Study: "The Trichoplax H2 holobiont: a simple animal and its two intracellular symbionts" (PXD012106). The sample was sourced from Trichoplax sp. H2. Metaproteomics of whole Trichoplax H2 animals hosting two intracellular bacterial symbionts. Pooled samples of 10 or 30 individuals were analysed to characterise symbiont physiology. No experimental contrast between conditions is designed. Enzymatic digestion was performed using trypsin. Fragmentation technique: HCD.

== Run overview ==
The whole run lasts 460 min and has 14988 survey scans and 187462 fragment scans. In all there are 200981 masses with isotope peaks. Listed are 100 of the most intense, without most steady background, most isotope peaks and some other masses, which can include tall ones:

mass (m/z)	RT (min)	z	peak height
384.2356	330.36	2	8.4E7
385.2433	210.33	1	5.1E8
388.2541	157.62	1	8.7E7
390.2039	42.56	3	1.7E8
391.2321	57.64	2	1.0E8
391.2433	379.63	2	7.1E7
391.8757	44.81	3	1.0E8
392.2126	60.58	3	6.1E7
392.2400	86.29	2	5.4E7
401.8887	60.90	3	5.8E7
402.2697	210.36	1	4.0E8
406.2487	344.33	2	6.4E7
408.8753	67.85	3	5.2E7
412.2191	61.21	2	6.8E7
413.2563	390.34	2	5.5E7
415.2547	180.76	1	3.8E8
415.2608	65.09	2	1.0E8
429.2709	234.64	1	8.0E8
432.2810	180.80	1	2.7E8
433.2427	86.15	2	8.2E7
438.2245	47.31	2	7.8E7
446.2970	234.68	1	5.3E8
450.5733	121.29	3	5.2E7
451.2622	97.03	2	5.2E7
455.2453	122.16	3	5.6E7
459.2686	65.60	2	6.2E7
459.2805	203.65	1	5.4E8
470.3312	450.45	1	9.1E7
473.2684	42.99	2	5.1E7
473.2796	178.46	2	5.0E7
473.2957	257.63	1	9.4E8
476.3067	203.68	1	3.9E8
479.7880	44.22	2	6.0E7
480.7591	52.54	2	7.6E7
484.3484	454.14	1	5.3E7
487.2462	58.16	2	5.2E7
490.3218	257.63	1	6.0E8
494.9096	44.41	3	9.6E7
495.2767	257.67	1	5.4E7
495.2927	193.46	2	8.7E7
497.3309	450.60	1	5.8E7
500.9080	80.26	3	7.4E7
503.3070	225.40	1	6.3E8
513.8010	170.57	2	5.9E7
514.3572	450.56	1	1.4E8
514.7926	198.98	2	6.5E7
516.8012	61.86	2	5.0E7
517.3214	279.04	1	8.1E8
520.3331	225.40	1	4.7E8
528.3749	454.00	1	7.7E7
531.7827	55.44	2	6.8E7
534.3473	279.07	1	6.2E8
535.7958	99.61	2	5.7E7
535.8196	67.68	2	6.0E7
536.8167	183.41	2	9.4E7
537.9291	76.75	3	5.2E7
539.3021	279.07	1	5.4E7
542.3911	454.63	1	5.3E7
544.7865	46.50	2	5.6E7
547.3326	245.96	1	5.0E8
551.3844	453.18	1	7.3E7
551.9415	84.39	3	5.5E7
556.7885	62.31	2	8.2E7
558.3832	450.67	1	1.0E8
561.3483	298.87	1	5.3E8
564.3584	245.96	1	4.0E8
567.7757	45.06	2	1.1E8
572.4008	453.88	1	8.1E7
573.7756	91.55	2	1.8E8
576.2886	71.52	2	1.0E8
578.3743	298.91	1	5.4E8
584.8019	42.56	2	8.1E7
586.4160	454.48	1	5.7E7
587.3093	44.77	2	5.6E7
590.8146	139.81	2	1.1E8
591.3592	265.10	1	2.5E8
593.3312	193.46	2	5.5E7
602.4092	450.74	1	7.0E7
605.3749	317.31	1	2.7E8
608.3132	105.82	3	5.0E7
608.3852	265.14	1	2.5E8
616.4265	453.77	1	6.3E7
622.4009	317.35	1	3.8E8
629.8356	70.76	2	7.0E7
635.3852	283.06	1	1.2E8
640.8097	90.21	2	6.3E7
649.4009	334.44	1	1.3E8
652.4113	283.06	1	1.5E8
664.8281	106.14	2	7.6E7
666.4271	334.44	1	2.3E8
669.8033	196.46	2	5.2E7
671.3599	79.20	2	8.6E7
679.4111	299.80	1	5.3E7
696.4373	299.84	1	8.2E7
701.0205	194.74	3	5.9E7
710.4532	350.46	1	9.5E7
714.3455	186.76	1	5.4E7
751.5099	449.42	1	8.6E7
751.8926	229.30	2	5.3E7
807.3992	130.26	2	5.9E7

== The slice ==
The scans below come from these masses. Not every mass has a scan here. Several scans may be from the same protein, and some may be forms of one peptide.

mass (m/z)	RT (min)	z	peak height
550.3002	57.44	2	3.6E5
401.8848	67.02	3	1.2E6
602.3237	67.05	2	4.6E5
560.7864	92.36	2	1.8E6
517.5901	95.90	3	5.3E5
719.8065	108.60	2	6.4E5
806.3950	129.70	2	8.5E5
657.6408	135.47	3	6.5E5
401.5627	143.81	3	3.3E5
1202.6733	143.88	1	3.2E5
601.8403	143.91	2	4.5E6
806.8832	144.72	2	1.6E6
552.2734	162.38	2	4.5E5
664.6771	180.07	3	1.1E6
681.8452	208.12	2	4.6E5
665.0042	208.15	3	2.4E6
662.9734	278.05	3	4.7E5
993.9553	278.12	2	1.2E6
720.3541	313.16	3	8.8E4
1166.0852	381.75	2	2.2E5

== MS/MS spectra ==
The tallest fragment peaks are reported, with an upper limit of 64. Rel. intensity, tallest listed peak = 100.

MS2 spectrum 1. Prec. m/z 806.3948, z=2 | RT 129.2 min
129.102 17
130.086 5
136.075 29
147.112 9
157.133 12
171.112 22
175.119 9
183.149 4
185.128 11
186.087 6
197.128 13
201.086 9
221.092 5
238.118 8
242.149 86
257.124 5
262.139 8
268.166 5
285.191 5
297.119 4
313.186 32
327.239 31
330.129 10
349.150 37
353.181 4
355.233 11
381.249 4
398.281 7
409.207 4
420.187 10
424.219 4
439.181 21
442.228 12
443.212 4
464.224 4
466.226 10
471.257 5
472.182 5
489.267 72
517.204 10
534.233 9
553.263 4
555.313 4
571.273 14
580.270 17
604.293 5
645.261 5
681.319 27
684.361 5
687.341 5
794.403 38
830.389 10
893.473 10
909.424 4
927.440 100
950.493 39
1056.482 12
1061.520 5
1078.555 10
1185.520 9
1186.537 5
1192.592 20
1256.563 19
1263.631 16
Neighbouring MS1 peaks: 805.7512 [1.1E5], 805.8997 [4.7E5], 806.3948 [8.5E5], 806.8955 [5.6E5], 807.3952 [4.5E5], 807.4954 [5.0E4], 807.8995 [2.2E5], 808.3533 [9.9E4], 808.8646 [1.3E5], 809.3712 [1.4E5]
Best hit: YGQANQGVITDGFNK (99%)
Protein: Tetraspanin (TRIADDRAFT_38462, B3SBM3, Trichoplax adhaerens)
Ion assignments: y9 at 950.493 | y7 at 794.403 | b3 at 349.150 | imm(Y) at 136.075 | y6 at 681.319 | y11 at 1192.592 | y5 at 580.270 | y1-H2O at 129.102 | y12 at 1263.631 | b4 at 420.187 | b5-NH3 at 517.204 | y10 at 1078.555 | y8 at 893.473 | y1 at 147.112 | b5 at 534.233 | y10-NH3 at 1061.520 | y13-H2O²⁺ at 687.341 | b6-NH3 at 645.261 | b2 at 221.092 | b12-H2O at 1186.537 | int GQA at 257.124 | y1-NH3 at 130.086

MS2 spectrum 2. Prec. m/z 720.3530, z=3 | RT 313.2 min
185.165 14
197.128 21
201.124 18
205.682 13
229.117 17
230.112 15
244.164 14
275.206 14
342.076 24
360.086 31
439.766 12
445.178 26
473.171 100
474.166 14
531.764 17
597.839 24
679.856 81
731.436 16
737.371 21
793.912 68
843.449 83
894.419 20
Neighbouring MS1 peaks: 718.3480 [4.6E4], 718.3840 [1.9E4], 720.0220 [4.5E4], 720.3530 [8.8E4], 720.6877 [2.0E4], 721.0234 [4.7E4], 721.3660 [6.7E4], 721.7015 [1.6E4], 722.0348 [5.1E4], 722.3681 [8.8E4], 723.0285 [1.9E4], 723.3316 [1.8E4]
Best hit: no confident match

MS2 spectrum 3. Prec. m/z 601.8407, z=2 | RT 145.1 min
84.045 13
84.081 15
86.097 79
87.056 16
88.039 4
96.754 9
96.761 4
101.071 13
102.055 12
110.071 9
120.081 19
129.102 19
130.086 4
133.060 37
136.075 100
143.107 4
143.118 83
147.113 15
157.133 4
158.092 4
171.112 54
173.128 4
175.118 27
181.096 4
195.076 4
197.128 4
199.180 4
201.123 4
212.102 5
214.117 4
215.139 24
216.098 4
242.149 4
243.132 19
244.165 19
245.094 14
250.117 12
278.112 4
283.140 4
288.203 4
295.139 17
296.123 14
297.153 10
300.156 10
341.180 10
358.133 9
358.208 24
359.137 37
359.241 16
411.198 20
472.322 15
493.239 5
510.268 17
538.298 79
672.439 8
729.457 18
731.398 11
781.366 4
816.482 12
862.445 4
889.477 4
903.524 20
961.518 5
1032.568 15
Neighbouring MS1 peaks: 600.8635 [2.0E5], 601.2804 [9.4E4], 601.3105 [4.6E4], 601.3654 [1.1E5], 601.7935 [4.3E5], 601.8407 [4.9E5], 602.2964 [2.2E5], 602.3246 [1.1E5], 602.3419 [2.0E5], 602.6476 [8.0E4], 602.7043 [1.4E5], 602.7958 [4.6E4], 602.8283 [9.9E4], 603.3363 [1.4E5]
Best hit: AVESSGSIIAIR (99%)
Protein: Proteasome subunit alpha type (TRIADDRAFT_63422, B3SAI5, Trichoplax adhaerens)
Ion assignments: a2 at 143.118 | imm(L/I) at 86.097 | b2 at 171.112 | y1 at 175.118 | y9 at 903.524 | y7 at 729.457 | y3 at 359.241 | y4 at 472.322 | y10 at 1032.568 | imm(E-H2O) at 84.045 | y8 at 816.482 | imm(E) at 102.055 | b3 at 300.156 | y6 at 672.439 | y2 at 288.203 | y1-NH3 at 158.092

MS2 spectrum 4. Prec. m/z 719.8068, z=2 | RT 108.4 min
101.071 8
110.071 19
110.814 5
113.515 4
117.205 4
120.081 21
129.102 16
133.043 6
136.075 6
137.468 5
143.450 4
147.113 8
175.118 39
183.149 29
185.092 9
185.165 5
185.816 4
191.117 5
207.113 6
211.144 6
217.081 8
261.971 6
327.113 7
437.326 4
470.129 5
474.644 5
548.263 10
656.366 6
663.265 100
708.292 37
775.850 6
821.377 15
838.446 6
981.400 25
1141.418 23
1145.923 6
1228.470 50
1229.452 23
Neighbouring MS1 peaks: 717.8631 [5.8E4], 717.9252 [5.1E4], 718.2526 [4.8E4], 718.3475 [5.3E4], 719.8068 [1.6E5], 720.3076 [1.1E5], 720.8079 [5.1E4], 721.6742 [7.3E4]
Best hit: LPSC(cam)C(cam)LC(cam)C(cam)NVR (99%)
Protein: Lysosomal-associated transmembrane protein 4B (TRIADDRAFT_57979, B3S2D1, Trichoplax adhaerens)
Ion assignments: y10²⁺ at 663.265 | y9 at 1228.470 | y1 at 175.118 | y5 at 708.292 | a2 at 183.149 | y7 at 981.400 | y8 at 1141.418 | y6 at 821.377 | y4 at 548.263 | int PS at 185.092 | b2 at 211.144 | imm(C(cam)) at 133.043

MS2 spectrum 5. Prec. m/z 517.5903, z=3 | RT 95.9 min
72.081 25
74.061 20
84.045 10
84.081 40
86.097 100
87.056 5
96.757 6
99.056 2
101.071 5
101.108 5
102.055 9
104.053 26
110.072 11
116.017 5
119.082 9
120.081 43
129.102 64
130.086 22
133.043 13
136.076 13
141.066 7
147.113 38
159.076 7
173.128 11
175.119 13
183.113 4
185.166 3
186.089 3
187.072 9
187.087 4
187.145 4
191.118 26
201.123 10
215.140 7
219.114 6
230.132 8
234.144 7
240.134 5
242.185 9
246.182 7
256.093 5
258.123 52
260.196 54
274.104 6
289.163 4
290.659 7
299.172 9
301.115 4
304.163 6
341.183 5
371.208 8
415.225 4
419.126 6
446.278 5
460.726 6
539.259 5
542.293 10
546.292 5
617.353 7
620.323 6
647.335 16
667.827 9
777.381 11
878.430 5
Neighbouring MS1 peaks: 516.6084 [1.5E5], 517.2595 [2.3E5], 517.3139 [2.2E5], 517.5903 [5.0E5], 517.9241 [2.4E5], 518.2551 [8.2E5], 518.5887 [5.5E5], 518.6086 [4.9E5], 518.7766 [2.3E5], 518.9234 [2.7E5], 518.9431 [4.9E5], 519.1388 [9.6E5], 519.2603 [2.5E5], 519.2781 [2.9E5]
Best hit: IKANDMTC(cam)EEIVK (99%)
Protein: Proteasome subunit alpha type (TRIADDRAFT_63422, B3SAI5, Trichoplax adhaerens)
Ion assignments: imm(L/I) at 86.097 | y1-H2O at 129.102 | imm(K-NH3) at 84.081 | y1 at 147.113 | imm(M) at 104.053 | imm(V) at 72.081 | y1-NH3 at 130.086 | y1²⁺ at 74.061 | imm(C(cam)) at 133.043 | y6 at 777.381 | b5 at 542.293 | imm(E-H2O) at 84.045 | imm(E) at 102.055 | b2 at 242.185 | y5 at 617.353 | y2 at 246.182 | int C(cam)EE at 419.126 | y7 at 878.430 | imm(N) at 87.056 | imm(K) at 101.108 | int AND at 301.115

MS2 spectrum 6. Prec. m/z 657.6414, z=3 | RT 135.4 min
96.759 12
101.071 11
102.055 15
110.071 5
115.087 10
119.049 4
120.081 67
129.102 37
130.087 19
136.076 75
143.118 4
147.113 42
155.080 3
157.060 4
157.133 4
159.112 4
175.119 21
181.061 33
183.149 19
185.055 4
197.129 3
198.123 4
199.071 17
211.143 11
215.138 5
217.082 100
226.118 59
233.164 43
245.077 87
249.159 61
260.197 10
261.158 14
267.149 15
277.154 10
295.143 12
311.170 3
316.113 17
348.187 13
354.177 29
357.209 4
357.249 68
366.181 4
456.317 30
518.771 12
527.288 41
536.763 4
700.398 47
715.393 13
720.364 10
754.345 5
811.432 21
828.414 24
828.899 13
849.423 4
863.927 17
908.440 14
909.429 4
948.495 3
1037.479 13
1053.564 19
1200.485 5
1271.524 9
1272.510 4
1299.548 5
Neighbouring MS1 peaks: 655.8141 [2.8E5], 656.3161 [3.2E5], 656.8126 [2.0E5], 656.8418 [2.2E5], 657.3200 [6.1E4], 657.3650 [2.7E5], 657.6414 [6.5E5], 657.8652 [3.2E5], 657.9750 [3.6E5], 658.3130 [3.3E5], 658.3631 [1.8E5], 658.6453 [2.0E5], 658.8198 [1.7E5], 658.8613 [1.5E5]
Best hit: DEASEYRQNYGSDVPLK (99%)
Protein: Proteasome subunit alpha type (TRIADDRAFT_63422, B3SAI5, Trichoplax adhaerens)
Ion assignments: a2 at 217.082 | b2 at 245.077 | imm(Y) at 136.076 | y3 at 357.249 | y1 at 147.113 | y1-H2O at 129.102 | y4 at 456.317 | y1-NH3 at 130.087 | b3 at 316.113 | y15²⁺ at 863.927 | imm(E) at 102.055 | y7 at 715.393 | imm(Q) at 101.071 | y2 at 260.197 | y12²⁺ at 720.364

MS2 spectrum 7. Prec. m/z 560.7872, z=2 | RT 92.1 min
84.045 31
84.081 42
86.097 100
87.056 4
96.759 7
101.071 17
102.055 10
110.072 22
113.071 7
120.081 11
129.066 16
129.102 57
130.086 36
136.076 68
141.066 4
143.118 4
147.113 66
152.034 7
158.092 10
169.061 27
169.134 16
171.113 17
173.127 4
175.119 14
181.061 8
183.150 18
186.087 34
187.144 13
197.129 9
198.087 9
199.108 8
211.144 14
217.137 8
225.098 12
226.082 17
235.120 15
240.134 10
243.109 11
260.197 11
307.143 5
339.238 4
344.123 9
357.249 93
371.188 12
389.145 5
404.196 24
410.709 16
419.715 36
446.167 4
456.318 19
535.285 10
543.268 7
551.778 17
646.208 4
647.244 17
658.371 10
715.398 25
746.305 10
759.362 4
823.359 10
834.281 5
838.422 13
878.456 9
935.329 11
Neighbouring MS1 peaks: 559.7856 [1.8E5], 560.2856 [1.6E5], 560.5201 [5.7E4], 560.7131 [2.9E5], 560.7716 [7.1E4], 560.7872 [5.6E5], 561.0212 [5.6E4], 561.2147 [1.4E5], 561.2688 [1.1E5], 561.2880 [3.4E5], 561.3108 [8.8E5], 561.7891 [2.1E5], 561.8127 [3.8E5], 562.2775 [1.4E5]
Against scan 6, this peptide measures about 850.34 Da lighter. The peaks in common include scan 6's y1, y2, y3, y4 and y7.
Best hit: QNYGSDVPLK (99%)
Protein: Proteasome subunit alpha type (TRIADDRAFT_63422, B3SAI5, Trichoplax adhaerens)
Ion assignments: imm(L/I) at 86.097 | y3 at 357.249 | imm(Y) at 136.076 | y1 at 147.113 | y1-H2O at 129.102 | imm(K-NH3) at 84.081 | y1-NH3 at 130.086 | imm(Q-NH3) at 84.045 | y7 at 715.398 | y4 at 456.318 | int PL-CO at 183.150 | a1 at 101.071 | b6-H2O at 647.244 | precursor-H2O²⁺ at 551.778 | b2-NH3 at 226.082 | int VP-CO at 169.134 | int PL at 211.144 | b2-H2O at 225.098 | y2 at 260.197 | b2 at 243.109 | b7-H2O at 746.305 | y6 at 658.371 | y8 at 878.456 | int VP at 197.129 | b3-NH3 at 389.145 | imm(N) at 87.056 | y3-H2O at 339.238 | b4-NH3 at 446.167

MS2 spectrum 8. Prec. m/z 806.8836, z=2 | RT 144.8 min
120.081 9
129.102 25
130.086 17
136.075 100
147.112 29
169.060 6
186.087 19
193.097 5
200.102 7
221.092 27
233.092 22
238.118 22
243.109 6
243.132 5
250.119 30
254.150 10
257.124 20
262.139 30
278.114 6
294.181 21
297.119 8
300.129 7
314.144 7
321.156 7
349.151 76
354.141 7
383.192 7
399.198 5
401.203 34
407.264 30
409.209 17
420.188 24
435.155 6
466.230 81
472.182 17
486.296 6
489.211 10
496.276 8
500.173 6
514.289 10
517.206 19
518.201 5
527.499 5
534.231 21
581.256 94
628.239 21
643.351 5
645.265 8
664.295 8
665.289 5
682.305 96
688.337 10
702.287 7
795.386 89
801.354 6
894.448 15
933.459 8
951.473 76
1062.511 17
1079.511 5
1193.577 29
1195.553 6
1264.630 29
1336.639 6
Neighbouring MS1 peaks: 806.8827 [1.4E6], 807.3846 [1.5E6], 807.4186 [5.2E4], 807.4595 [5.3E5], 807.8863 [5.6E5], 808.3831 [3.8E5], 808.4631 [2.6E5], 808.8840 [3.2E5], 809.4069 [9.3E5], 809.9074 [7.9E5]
Against scan 1, the neutral mass is about 0.98 Da heavier. Shared peaks include that scan's b2, b3, b4, b5 and y1. Moved by the same mass: that scan's y5 to 581.256, y6 to 682.305, y7 to 795.386, y8 to 894.448, y9 to 951.473.
Best hit: YGQANQGVITDGFN(deam)K (99%)
Protein: Tetraspanin (TRIADDRAFT_38462, B3SBM3, Trichoplax adhaerens)
Ion assignments: imm(Y) at 136.075 | y6 at 682.305 | y5 at 581.256 | y7 at 795.386 | y4 at 466.230 | b3 at 349.151 | y9 at 951.473 | y2 at 262.139 | y11 at 1193.577 | y1 at 147.112 | y12 at 1264.630 | b2 at 221.092 | y1-H2O at 129.102 | b4 at 420.188 | b5 at 534.231 | int GQA at 257.124 | int GQ at 186.087 | b5-NH3 at 517.206 | y10-NH3 at 1062.511 | y3 at 409.209 | y1-NH3 at 130.086 | y8 at 894.448 | imm(F) at 120.081 | b6-NH3 at 645.265 | y6-H2O at 664.295 | y9-H2O at 933.459 | int NQG at 300.129 | int QAN at 314.144 | a3 at 321.156 | b7-NH3 at 702.287 | int QA at 200.102 | b8-NH3 at 801.354 | int NQ at 243.109 | a2 at 193.097 | int NQGV at 399.198

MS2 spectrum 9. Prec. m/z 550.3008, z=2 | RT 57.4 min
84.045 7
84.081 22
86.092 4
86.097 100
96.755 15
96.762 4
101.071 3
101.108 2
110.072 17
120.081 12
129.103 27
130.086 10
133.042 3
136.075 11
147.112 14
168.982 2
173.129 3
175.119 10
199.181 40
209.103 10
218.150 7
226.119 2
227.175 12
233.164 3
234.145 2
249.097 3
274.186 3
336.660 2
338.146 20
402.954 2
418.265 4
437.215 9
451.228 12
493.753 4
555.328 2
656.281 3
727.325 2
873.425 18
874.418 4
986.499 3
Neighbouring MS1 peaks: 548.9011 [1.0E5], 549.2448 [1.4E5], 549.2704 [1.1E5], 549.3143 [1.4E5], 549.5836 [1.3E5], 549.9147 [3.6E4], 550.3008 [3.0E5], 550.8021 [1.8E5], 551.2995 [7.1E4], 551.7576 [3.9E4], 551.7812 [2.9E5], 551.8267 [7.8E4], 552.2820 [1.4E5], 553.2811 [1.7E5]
Best hit: ILGTC(cam)HSLAK (90%)
Protein: Cation-transporting ATPase (TRIADDRAFT_20897, B3RP74, Trichoplax adhaerens)
Ion assignments: imm(L/I) at 86.097 | a2 at 199.181 | y1-H2O at 129.103 | imm(K-NH3) at 84.081 | y8 at 873.425 | imm(H) at 110.072 | y1 at 147.112 | b2 at 227.175 | y1-NH3 at 130.086 | y8²⁺ at 437.215 | y2 at 218.150 | y4 at 418.265 | y9²⁺ at 493.753 | imm(C(cam)) at 133.042 | y9 at 986.499 | y5 at 555.328 | imm(K) at 101.108

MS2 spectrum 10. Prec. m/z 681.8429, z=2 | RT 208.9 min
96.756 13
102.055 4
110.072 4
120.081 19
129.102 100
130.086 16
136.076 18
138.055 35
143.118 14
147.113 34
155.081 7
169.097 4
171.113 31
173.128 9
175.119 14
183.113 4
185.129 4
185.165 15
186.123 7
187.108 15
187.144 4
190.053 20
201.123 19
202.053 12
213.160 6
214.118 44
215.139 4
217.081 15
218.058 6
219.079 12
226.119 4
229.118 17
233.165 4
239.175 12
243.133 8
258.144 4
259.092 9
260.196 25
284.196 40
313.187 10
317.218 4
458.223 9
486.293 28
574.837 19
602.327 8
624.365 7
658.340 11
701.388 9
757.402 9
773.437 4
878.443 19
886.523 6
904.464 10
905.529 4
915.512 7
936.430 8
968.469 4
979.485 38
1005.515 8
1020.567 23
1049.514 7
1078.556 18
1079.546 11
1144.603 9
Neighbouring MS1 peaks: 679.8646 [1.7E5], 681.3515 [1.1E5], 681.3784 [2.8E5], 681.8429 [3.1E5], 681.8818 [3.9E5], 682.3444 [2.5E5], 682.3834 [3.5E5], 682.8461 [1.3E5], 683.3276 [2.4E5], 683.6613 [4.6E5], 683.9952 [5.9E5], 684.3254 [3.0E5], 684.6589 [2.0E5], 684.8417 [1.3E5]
Best hit: LDETFVGDPLEK (99%)
Protein: Cation-transporting ATPase (TRIADDRAFT_20897, B3RP74, Trichoplax adhaerens)
Ion assignments: y1-H2O at 129.102 | y1 at 147.113 | y4 at 486.293 | imm(F) at 120.081 | a2 at 201.123 | b2 at 229.118 | y1-NH3 at 130.086 | y6 at 658.340 | y8 at 904.464 | y7 at 757.402 | y9 at 1005.515 | imm(E) at 102.055 | y2-H2O at 258.144

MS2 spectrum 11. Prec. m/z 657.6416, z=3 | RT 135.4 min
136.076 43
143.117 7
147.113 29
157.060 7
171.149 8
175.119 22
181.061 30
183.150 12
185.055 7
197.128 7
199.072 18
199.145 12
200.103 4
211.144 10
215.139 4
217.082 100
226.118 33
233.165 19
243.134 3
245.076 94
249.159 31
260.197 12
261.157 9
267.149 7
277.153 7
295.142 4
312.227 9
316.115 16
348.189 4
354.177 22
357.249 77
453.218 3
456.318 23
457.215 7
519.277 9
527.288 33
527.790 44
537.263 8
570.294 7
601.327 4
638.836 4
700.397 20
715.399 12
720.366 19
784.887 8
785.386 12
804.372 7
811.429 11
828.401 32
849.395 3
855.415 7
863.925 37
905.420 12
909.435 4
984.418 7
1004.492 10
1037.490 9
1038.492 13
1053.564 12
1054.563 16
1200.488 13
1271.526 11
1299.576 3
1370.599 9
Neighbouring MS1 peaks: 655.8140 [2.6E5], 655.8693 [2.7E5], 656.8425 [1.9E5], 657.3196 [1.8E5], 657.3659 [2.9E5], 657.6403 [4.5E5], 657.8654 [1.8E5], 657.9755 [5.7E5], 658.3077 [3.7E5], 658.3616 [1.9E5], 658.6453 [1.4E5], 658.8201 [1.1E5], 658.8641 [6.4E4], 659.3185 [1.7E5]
The same precursor as scan 6 and at about the same time. The peaks in common include that scan's b3, y1, y2, y3, y4, y7, y12²⁺ and y15²⁺.
Best hit: DEASEYRQNYGSDVPLK (99%)
Protein: Proteasome subunit alpha type (TRIADDRAFT_63422, B3SAI5, Trichoplax adhaerens)
Ion assignments: a2 at 217.082 | b2 at 245.076 | y3 at 357.249 | imm(Y) at 136.076 | y15²⁺ at 863.925 | y14²⁺ at 828.401 | y1 at 147.113 | y4 at 456.318 | y12²⁺ at 720.366 | b3 at 316.115 | y13²⁺ iso1 at 785.386 | y7 at 715.399 | y2 at 260.197 | int PL-CO at 183.150 | int PL at 211.144 | y13²⁺ at 784.887 | int VP at 197.128 | y15-NH3²⁺ at 855.415 | y11²⁺ at 638.836

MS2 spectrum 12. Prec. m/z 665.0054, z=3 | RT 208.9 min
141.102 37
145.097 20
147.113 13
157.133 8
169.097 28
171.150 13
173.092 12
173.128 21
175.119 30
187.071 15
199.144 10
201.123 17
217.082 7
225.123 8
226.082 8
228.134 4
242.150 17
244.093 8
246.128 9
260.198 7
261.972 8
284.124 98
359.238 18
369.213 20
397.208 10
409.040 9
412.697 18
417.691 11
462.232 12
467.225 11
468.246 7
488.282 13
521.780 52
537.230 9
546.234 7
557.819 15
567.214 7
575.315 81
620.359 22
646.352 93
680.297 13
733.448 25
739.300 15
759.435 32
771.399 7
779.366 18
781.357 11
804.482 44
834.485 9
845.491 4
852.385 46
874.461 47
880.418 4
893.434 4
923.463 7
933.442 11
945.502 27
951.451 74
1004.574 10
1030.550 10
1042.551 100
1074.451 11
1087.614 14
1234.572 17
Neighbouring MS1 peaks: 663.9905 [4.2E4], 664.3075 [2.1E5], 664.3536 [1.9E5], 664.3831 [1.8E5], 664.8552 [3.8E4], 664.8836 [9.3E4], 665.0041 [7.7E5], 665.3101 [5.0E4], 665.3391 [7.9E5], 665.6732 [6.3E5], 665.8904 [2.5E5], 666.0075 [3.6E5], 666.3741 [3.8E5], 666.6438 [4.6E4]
Best hit: ATN(deam)GEHQLVPADIASEAIR (90%)
Protein: Proteasome subunit alpha type (TRIADDRAFT_63422, B3SAI5, Trichoplax adhaerens)
Ion assignments: y10 at 1042.551 | int PAD at 284.124 | y6 at 646.352 | y5 at 575.315 | b9 at 951.451 | y10²⁺ at 521.780 | y8 at 874.461 | b8 at 852.385 | int PA-CO at 141.102 | y7 at 759.435 | y1 at 175.119 | int PA at 169.097 | y9 at 945.502 | a2 at 145.097 | y3 at 359.238 | b12 at 1234.572 | int QL at 242.150 | b7 at 739.300 | int GE at 187.071 | y4 at 488.282 | b2 at 173.092 | b9-H2O at 933.442 | b8-H2O²⁺ at 417.691 | b9-H2O²⁺ at 467.225 | int PADI at 397.208 | int PADIA at 468.246 | int TN(deam) at 217.082 | a9 at 923.463

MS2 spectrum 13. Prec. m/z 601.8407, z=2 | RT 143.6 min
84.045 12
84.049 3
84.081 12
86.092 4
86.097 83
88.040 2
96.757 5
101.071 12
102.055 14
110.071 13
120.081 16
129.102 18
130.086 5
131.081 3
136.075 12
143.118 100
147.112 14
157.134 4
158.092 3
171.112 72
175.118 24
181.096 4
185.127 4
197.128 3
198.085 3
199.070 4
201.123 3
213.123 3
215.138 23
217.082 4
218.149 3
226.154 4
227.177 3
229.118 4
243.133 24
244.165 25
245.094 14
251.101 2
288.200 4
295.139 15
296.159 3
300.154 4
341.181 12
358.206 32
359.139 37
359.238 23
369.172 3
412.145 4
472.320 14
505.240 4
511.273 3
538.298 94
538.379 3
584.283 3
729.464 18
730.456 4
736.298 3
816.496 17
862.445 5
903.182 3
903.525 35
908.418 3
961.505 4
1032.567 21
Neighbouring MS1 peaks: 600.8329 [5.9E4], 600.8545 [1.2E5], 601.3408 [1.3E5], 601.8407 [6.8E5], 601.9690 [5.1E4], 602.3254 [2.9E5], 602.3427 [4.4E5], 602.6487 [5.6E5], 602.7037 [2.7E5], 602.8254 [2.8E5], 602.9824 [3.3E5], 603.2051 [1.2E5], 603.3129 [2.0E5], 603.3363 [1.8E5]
The same precursor as scan 3, but 2 min earlier. Shared peaks include scan 3's y1, y2, y3, y4, y7, y8, y9 and y10.
Best hit: AVESSGSIIAIR (99%)
Protein: Proteasome subunit alpha type (TRIADDRAFT_63422, B3SAI5, Trichoplax adhaerens)
Ion assignments: a2 at 143.118 | imm(L/I) at 86.097 | b2 at 171.112 | y9 at 903.525 | y1 at 175.118 | y3 at 359.238 | y10 at 1032.567 | y7 at 729.464 | y8 at 816.496 | y4 at 472.320 | imm(E) at 102.055 | imm(E-H2O) at 84.045 | b3 at 300.154 | int ES-H2O at 199.070 | y2 at 288.200 | int VE at 229.118 | int IA at 185.127 | int IA-CO at 157.134 | int ES at 217.082 | b4-H2O at 369.172 | y1-NH3 at 158.092 | int SI at 201.123

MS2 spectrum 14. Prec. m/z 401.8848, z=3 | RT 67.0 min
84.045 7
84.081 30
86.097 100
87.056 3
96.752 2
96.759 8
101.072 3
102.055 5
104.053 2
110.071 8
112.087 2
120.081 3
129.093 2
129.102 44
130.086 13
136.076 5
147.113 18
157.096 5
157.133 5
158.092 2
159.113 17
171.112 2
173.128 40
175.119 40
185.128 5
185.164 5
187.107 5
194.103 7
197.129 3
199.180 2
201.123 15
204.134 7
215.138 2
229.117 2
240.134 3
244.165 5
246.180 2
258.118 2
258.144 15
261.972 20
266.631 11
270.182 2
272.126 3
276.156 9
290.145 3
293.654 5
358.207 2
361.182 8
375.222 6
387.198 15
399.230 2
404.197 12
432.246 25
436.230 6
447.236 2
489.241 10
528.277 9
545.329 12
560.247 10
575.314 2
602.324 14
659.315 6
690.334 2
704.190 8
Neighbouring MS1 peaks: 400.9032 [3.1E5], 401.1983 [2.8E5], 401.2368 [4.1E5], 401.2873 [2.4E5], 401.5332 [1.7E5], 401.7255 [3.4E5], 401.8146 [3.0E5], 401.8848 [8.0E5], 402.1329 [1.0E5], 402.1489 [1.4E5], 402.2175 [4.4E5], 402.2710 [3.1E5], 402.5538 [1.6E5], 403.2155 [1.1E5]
Best hit: C(cam)KDGVVIGVEK (99%)
Protein: Proteasome subunit alpha type (TRIADDRAFT_63422, B3SAI5, Trichoplax adhaerens)
Ion assignments: imm(L/I) at 86.097 | y1-H2O at 129.102 | imm(K-NH3) at 84.081 | y4 at 432.246 | y1 at 147.113 | y2-H2O at 258.144 | precursor²⁺ at 602.324 | y1-NH3 at 130.086 | y5 at 545.329 | b5 at 560.247 | y2 at 276.156 | imm(E-H2O) at 84.045 | b6 at 659.315 | y3 at 375.222 | imm(E) at 102.055 | int DGV at 272.126 | int VIG at 270.182

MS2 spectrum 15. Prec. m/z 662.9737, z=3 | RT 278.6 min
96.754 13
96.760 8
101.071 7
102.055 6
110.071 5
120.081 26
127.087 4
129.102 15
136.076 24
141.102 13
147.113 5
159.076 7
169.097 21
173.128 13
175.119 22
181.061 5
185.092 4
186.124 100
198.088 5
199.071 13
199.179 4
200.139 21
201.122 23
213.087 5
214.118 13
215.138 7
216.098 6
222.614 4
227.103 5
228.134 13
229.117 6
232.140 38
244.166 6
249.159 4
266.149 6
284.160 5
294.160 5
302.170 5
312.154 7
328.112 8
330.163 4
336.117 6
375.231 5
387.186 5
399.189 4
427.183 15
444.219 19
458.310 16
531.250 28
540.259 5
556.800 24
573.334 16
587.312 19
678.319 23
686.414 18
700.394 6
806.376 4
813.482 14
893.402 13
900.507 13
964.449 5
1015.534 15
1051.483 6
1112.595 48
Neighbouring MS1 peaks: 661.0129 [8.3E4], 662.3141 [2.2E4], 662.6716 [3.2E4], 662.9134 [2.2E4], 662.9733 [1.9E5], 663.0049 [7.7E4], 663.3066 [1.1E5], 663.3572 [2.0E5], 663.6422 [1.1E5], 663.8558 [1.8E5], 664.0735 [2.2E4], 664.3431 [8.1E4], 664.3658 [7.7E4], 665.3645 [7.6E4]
Best hit: (ac)-SSIGTGYDLSASQFSPDGR (99%)
Protein: Proteasome subunit alpha type (TRIADDRAFT_63422, B3SAI5, Trichoplax adhaerens)
Ion assignments: y2 at 232.140 | y5 at 531.250 | imm(F) at 120.081 | imm(Y) at 136.076 | y6 at 678.319 | y1 at 175.119 | y4 at 444.219 | y8 at 893.402 | b2-H2O at 199.071 | b3-H2O at 312.154 | imm(Q) at 101.071 | a1 at 102.055 | int GYD at 336.117 | y10 at 1051.483 | int GTG at 216.098 | a3 at 302.170 | b4 at 387.186 | y9 at 964.449 | int GTG-H2O at 198.088 | y4²⁺ at 222.614 | b3 at 330.163 | y7 at 806.376
Likely also present: NVPDDVLDLVAR [z=2] - b2 at 214.118 | y4 at 458.310 | y5 at 573.334 | y6 at 686.414 | y8 at 900.507 | y9 at 1015.534 | y10 at 1112.595

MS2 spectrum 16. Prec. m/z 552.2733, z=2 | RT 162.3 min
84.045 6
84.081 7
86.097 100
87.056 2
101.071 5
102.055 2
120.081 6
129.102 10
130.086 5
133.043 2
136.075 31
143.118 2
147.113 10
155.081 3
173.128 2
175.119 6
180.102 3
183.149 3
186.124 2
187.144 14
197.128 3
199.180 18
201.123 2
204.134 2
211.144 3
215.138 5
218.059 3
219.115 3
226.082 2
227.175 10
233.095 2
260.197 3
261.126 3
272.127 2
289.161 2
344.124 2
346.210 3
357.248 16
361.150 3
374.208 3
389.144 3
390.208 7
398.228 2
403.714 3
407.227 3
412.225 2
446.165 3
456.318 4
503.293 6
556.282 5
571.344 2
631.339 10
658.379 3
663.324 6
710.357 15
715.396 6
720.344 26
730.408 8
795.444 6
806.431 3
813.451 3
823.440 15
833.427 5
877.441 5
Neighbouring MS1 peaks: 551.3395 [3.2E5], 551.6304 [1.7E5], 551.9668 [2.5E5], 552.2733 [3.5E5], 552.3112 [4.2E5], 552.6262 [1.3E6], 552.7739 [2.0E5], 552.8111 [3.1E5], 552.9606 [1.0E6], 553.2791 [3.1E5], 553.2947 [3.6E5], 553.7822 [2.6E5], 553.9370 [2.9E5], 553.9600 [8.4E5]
Compared with scan 7, this peptide measures about 17.03 Da lighter. Recurring here: that scan's y1, y2, y3, y4, y6 and y7. Shifted by that mass: scan 7's b2 to 226.082.
Best hit: (pyro)-QNYGSDVPLK (99%)
Protein: Proteasome subunit alpha type (TRIADDRAFT_63422, B3SAI5, Trichoplax adhaerens)
Ion assignments: imm(L/I) at 86.097 | imm(Y) at 136.075 | y3 at 357.248 | y1 at 147.113 | y1-H2O at 129.102 | imm(K-NH3) at 84.081 | a1 at 84.045 | y7 at 715.396 | imm(Q) at 101.071 | y1-NH3 at 130.086 | y4 at 456.318 | b3 at 389.144 | b4 at 446.165 | y6 at 658.379 | int PL at 211.144 | a3 at 361.150 | y2 at 260.197 | int PL-CO at 183.149 | int VP at 197.128 | b2 at 226.082 | imm(N) at 87.056 | y5 at 571.344

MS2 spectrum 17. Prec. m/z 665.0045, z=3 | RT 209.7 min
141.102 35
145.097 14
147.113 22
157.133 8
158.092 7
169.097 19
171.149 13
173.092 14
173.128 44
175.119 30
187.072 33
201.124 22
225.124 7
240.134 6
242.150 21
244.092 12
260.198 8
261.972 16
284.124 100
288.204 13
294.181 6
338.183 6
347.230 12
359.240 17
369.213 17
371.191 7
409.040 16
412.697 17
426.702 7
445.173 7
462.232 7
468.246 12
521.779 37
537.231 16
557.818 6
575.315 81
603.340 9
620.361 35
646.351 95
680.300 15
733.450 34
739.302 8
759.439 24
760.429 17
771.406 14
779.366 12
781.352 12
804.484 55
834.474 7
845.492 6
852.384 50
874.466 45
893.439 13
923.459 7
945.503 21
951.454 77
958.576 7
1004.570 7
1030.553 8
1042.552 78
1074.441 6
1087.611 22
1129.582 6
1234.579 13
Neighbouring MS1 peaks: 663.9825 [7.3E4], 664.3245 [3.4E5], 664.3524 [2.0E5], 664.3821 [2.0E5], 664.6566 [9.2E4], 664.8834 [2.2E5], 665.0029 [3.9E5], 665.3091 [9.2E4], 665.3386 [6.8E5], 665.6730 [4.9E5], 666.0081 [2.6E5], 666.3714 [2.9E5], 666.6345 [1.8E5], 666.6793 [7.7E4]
The same precursor as scan 12. Shared peaks include that scan's y3, y5, y6, y7, y8, y9, y10 and y10²⁺.
Best hit: ATN(deam)GEHQLVPADIASEAIR (95%)
Protein: Proteasome subunit alpha type (TRIADDRAFT_63422, B3SAI5, Trichoplax adhaerens)
Ion assignments: int PAD at 284.124 | y6 at 646.351 | y5 at 575.315 | y10 at 1042.552 | b9 at 951.454 | b8 at 852.384 | y8 at 874.466 | y10²⁺ at 521.779 | int PA-CO at 141.102 | int GE at 187.072 | y1 at 175.119 | y7 at 759.439 | int QL at 242.150 | y9 at 945.503 | int PA at 169.097 | y3 at 359.240 | b2 at 173.092 | a2 at 145.097 | y2 at 288.204 | b12 at 1234.579 | int PADIA at 468.246 | b7 at 739.302 | y1-NH3 at 158.092 | int ADIA at 371.191 | b8²⁺ at 426.702 | a9 at 923.459

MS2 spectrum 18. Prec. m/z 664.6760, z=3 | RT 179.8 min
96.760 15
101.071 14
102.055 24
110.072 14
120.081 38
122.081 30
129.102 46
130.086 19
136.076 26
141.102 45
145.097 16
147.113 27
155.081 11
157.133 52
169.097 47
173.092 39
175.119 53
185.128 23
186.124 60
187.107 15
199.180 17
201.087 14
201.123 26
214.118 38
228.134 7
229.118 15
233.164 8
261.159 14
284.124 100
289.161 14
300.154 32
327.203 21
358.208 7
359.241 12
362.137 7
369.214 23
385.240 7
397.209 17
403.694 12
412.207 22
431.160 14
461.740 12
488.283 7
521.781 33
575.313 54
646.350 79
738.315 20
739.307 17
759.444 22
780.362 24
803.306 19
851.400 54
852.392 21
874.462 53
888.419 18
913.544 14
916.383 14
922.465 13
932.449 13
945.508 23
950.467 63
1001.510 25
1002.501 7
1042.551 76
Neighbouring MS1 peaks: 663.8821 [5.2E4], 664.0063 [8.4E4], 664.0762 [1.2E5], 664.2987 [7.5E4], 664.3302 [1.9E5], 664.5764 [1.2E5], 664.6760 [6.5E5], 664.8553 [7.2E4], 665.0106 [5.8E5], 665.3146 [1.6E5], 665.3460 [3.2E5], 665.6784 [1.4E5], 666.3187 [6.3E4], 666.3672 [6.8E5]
Relative to scan 17, this peptide measures about 0.99 Da lighter. The peaks in common include scan 17's y1, y3, y5, y6, y8, y9, y10 and y10²⁺. Moved by the same mass: that scan's b7 to 738.315, b8 to 851.400, b9 to 950.467.
Best hit: ATNGEHQLVPADIASEAIR (99%)
Protein: Proteasome subunit alpha type (TRIADDRAFT_63422, B3SAI5, Trichoplax adhaerens)
Ion assignments: int PAD at 284.124 | y6 at 646.350 | y10 at 1042.551 | b9 at 950.467 | y5 at 575.313 | b8 at 851.400 | y8 at 874.462 | y1 at 175.119 | b2 at 173.092 | y10²⁺ at 521.781 | int ADI at 300.154 | imm(E) at 102.055 | y9 at 945.508 | b7 at 738.315 | int PADI at 397.209 | a2 at 145.097 | imm(H) at 110.072 | imm(Q) at 101.071 | b9-H2O at 932.449 | y3 at 359.241 | b2-H2O at 155.081 | y4 at 488.283

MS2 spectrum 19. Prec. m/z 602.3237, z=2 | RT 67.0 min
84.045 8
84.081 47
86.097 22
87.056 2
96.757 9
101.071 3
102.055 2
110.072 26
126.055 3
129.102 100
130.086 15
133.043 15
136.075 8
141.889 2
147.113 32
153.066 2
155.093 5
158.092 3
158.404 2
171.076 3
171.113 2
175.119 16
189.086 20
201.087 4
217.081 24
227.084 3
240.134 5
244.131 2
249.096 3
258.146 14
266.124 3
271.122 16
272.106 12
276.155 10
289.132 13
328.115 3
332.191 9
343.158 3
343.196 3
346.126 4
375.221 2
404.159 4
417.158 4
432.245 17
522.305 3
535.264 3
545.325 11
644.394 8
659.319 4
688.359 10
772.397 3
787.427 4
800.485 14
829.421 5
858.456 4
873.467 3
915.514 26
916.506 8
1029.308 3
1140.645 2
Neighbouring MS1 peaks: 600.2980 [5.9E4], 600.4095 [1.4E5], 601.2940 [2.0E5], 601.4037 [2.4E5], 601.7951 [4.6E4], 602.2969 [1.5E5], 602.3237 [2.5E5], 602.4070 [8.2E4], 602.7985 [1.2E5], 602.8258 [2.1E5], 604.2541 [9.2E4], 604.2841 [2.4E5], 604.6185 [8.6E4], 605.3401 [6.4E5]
Same neutral mass as scan 14, in a different charge state and at about the same time. Recurring here: scan 14's b6, y1, y2, y3, y4 and y5.
Best hit: C(cam)KDGVVIGVEK (99%)
Protein: Proteasome subunit alpha type (TRIADDRAFT_63422, B3SAI5, Trichoplax adhaerens)
Ion assignments: y1-H2O at 129.102 | imm(K-NH3) at 84.081 | y1 at 147.113 | y9 at 915.514 | imm(L/I) at 86.097 | y4 at 432.245 | b2-H2O at 271.122 | a1 at 133.043 | y1-NH3 at 130.086 | y2-H2O at 258.146 | y8 at 800.485 | b2 at 289.132 | b2-NH3 at 272.106 | y5 at 545.325 | y2 at 276.155 | imm(E-H2O) at 84.045 | y6 at 644.394 | b8 at 829.421 | b3 at 404.159 | b6 at 659.319 | y10²⁺ at 522.305 | b7 at 772.397 | y3 at 375.221 | int KD at 244.131 | imm(E) at 102.055 | int IG at 171.113

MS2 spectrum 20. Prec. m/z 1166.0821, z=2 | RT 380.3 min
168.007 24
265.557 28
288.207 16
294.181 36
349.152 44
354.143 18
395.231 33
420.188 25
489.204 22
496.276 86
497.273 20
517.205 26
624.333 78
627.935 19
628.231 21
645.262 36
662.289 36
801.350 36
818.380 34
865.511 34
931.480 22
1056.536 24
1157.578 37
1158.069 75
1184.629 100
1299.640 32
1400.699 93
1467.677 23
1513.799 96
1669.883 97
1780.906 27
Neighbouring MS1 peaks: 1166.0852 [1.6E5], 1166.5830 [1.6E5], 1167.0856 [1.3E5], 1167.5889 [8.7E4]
Relative to scan 8, this peptide measures about 718.40 Da heavier. The peaks in common include that scan's b3 and b4. Shifted by that mass: scan 8's y1 to 865.511 (y7 here), y4 to 1184.629 (y10 here), y5 to 1299.640 (y11 here), y6 to 1400.699 (y12 here), y7 to 1513.799 (y13 here).
Best hit: YGQANQGVITDGFN(deam)KLQTTFK (95%)
Protein: Tetraspanin (TRIADDRAFT_38462, B3SBM3, Trichoplax adhaerens)
Ion assignments: y10 at 1184.629 | y15 at 1669.883 | y13 at 1513.799 | y12 at 1400.699 | y4 at 496.276 | y5 at 624.333 | b3 at 349.152 | precursor-NH3²⁺ at 1157.578 | y2 at 294.181 | b6-NH3 at 645.262 | b8-NH3 at 801.350 | b6 at 662.289 | y7 at 865.511 | b8 at 818.380 | y3 at 395.231 | y11 at 1299.640 | y16-NH3 at 1780.906 | b5-NH3 at 517.205 | b4 at 420.188 | b9 at 931.480

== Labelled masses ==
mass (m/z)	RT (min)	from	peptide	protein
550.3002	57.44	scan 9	ILGTC(cam)HSLAK	Cation-transporting ATPase (B3RP74)
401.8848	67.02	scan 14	C(cam)KDGVVIGVEK	Proteasome subunit alpha type (B3SAI5)
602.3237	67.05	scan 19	C(cam)KDGVVIGVEK	Proteasome subunit alpha type (B3SAI5)
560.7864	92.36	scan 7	QNYGSDVPLK	Proteasome subunit alpha type (B3SAI5)
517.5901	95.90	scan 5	IKANDMTC(cam)EEIVK	Proteasome subunit alpha type (B3SAI5)
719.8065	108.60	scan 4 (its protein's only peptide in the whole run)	LPSC(cam)C(cam)LC(cam)C(cam)NVR	Lysosomal-associated transmembrane protein 4B (B3S2D1) (rests on one peptide)
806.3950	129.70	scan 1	YGQANQGVITDGFNK	Tetraspanin (B3SBM3)
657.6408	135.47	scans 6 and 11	DEASEYRQNYGSDVPLK	Proteasome subunit alpha type (B3SAI5)
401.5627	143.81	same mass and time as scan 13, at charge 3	AVESSGSIIAIR	Proteasome subunit alpha type (B3SAI5)
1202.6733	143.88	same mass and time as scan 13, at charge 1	AVESSGSIIAIR	Proteasome subunit alpha type (B3SAI5)
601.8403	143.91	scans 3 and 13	AVESSGSIIAIR	Proteasome subunit alpha type (B3SAI5)
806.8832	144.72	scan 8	YGQANQGVITDGFN(deam)K	Tetraspanin (B3SBM3)
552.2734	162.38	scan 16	(pyro)-QNYGSDVPLK	Proteasome subunit alpha type (B3SAI5)
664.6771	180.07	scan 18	ATNGEHQLVPADIASEAIR	Proteasome subunit alpha type (B3SAI5)
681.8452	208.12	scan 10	LDETFVGDPLEK	Cation-transporting ATPase (B3RP74)
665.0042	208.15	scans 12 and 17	ATN(deam)GEHQLVPADIASEAIR	Proteasome subunit alpha type (B3SAI5)
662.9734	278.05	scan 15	(ac)-SSIGTGYDLSASQFSPDGR	Proteasome subunit alpha type (B3SAI5)
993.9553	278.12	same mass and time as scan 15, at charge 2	(ac)-SSIGTGYDLSASQFSPDGR	Proteasome subunit alpha type (B3SAI5)
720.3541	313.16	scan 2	unknown	-
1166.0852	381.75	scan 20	YGQANQGVITDGFN(deam)KLQTTFK	Tetraspanin (B3SBM3)

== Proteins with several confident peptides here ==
- Scans 1, 8 and 20: 2 peptides of Tetraspanin (TRIADDRAFT_38462, B3SBM3, Trichoplax adhaerens). These scans cover residues 126-146 of its 252 residues.
- Scans 3, 5, 6, 7, 11, 12, 13, 14, 15, 16, 17, 18 and 19: 7 peptides of Proteasome subunit alpha type (TRIADDRAFT_63422, B3SAI5, Trichoplax adhaerens). These scans cover residues 2-20, 30-52, 94-110, 180-192 and 220-238 of its 252 residues.
- Scans 9 and 10: 2 peptides of Cation-transporting ATPase (TRIADDRAFT_20897, B3RP74, Trichoplax adhaerens). These scans cover residues 529-550 of its 1158 residues.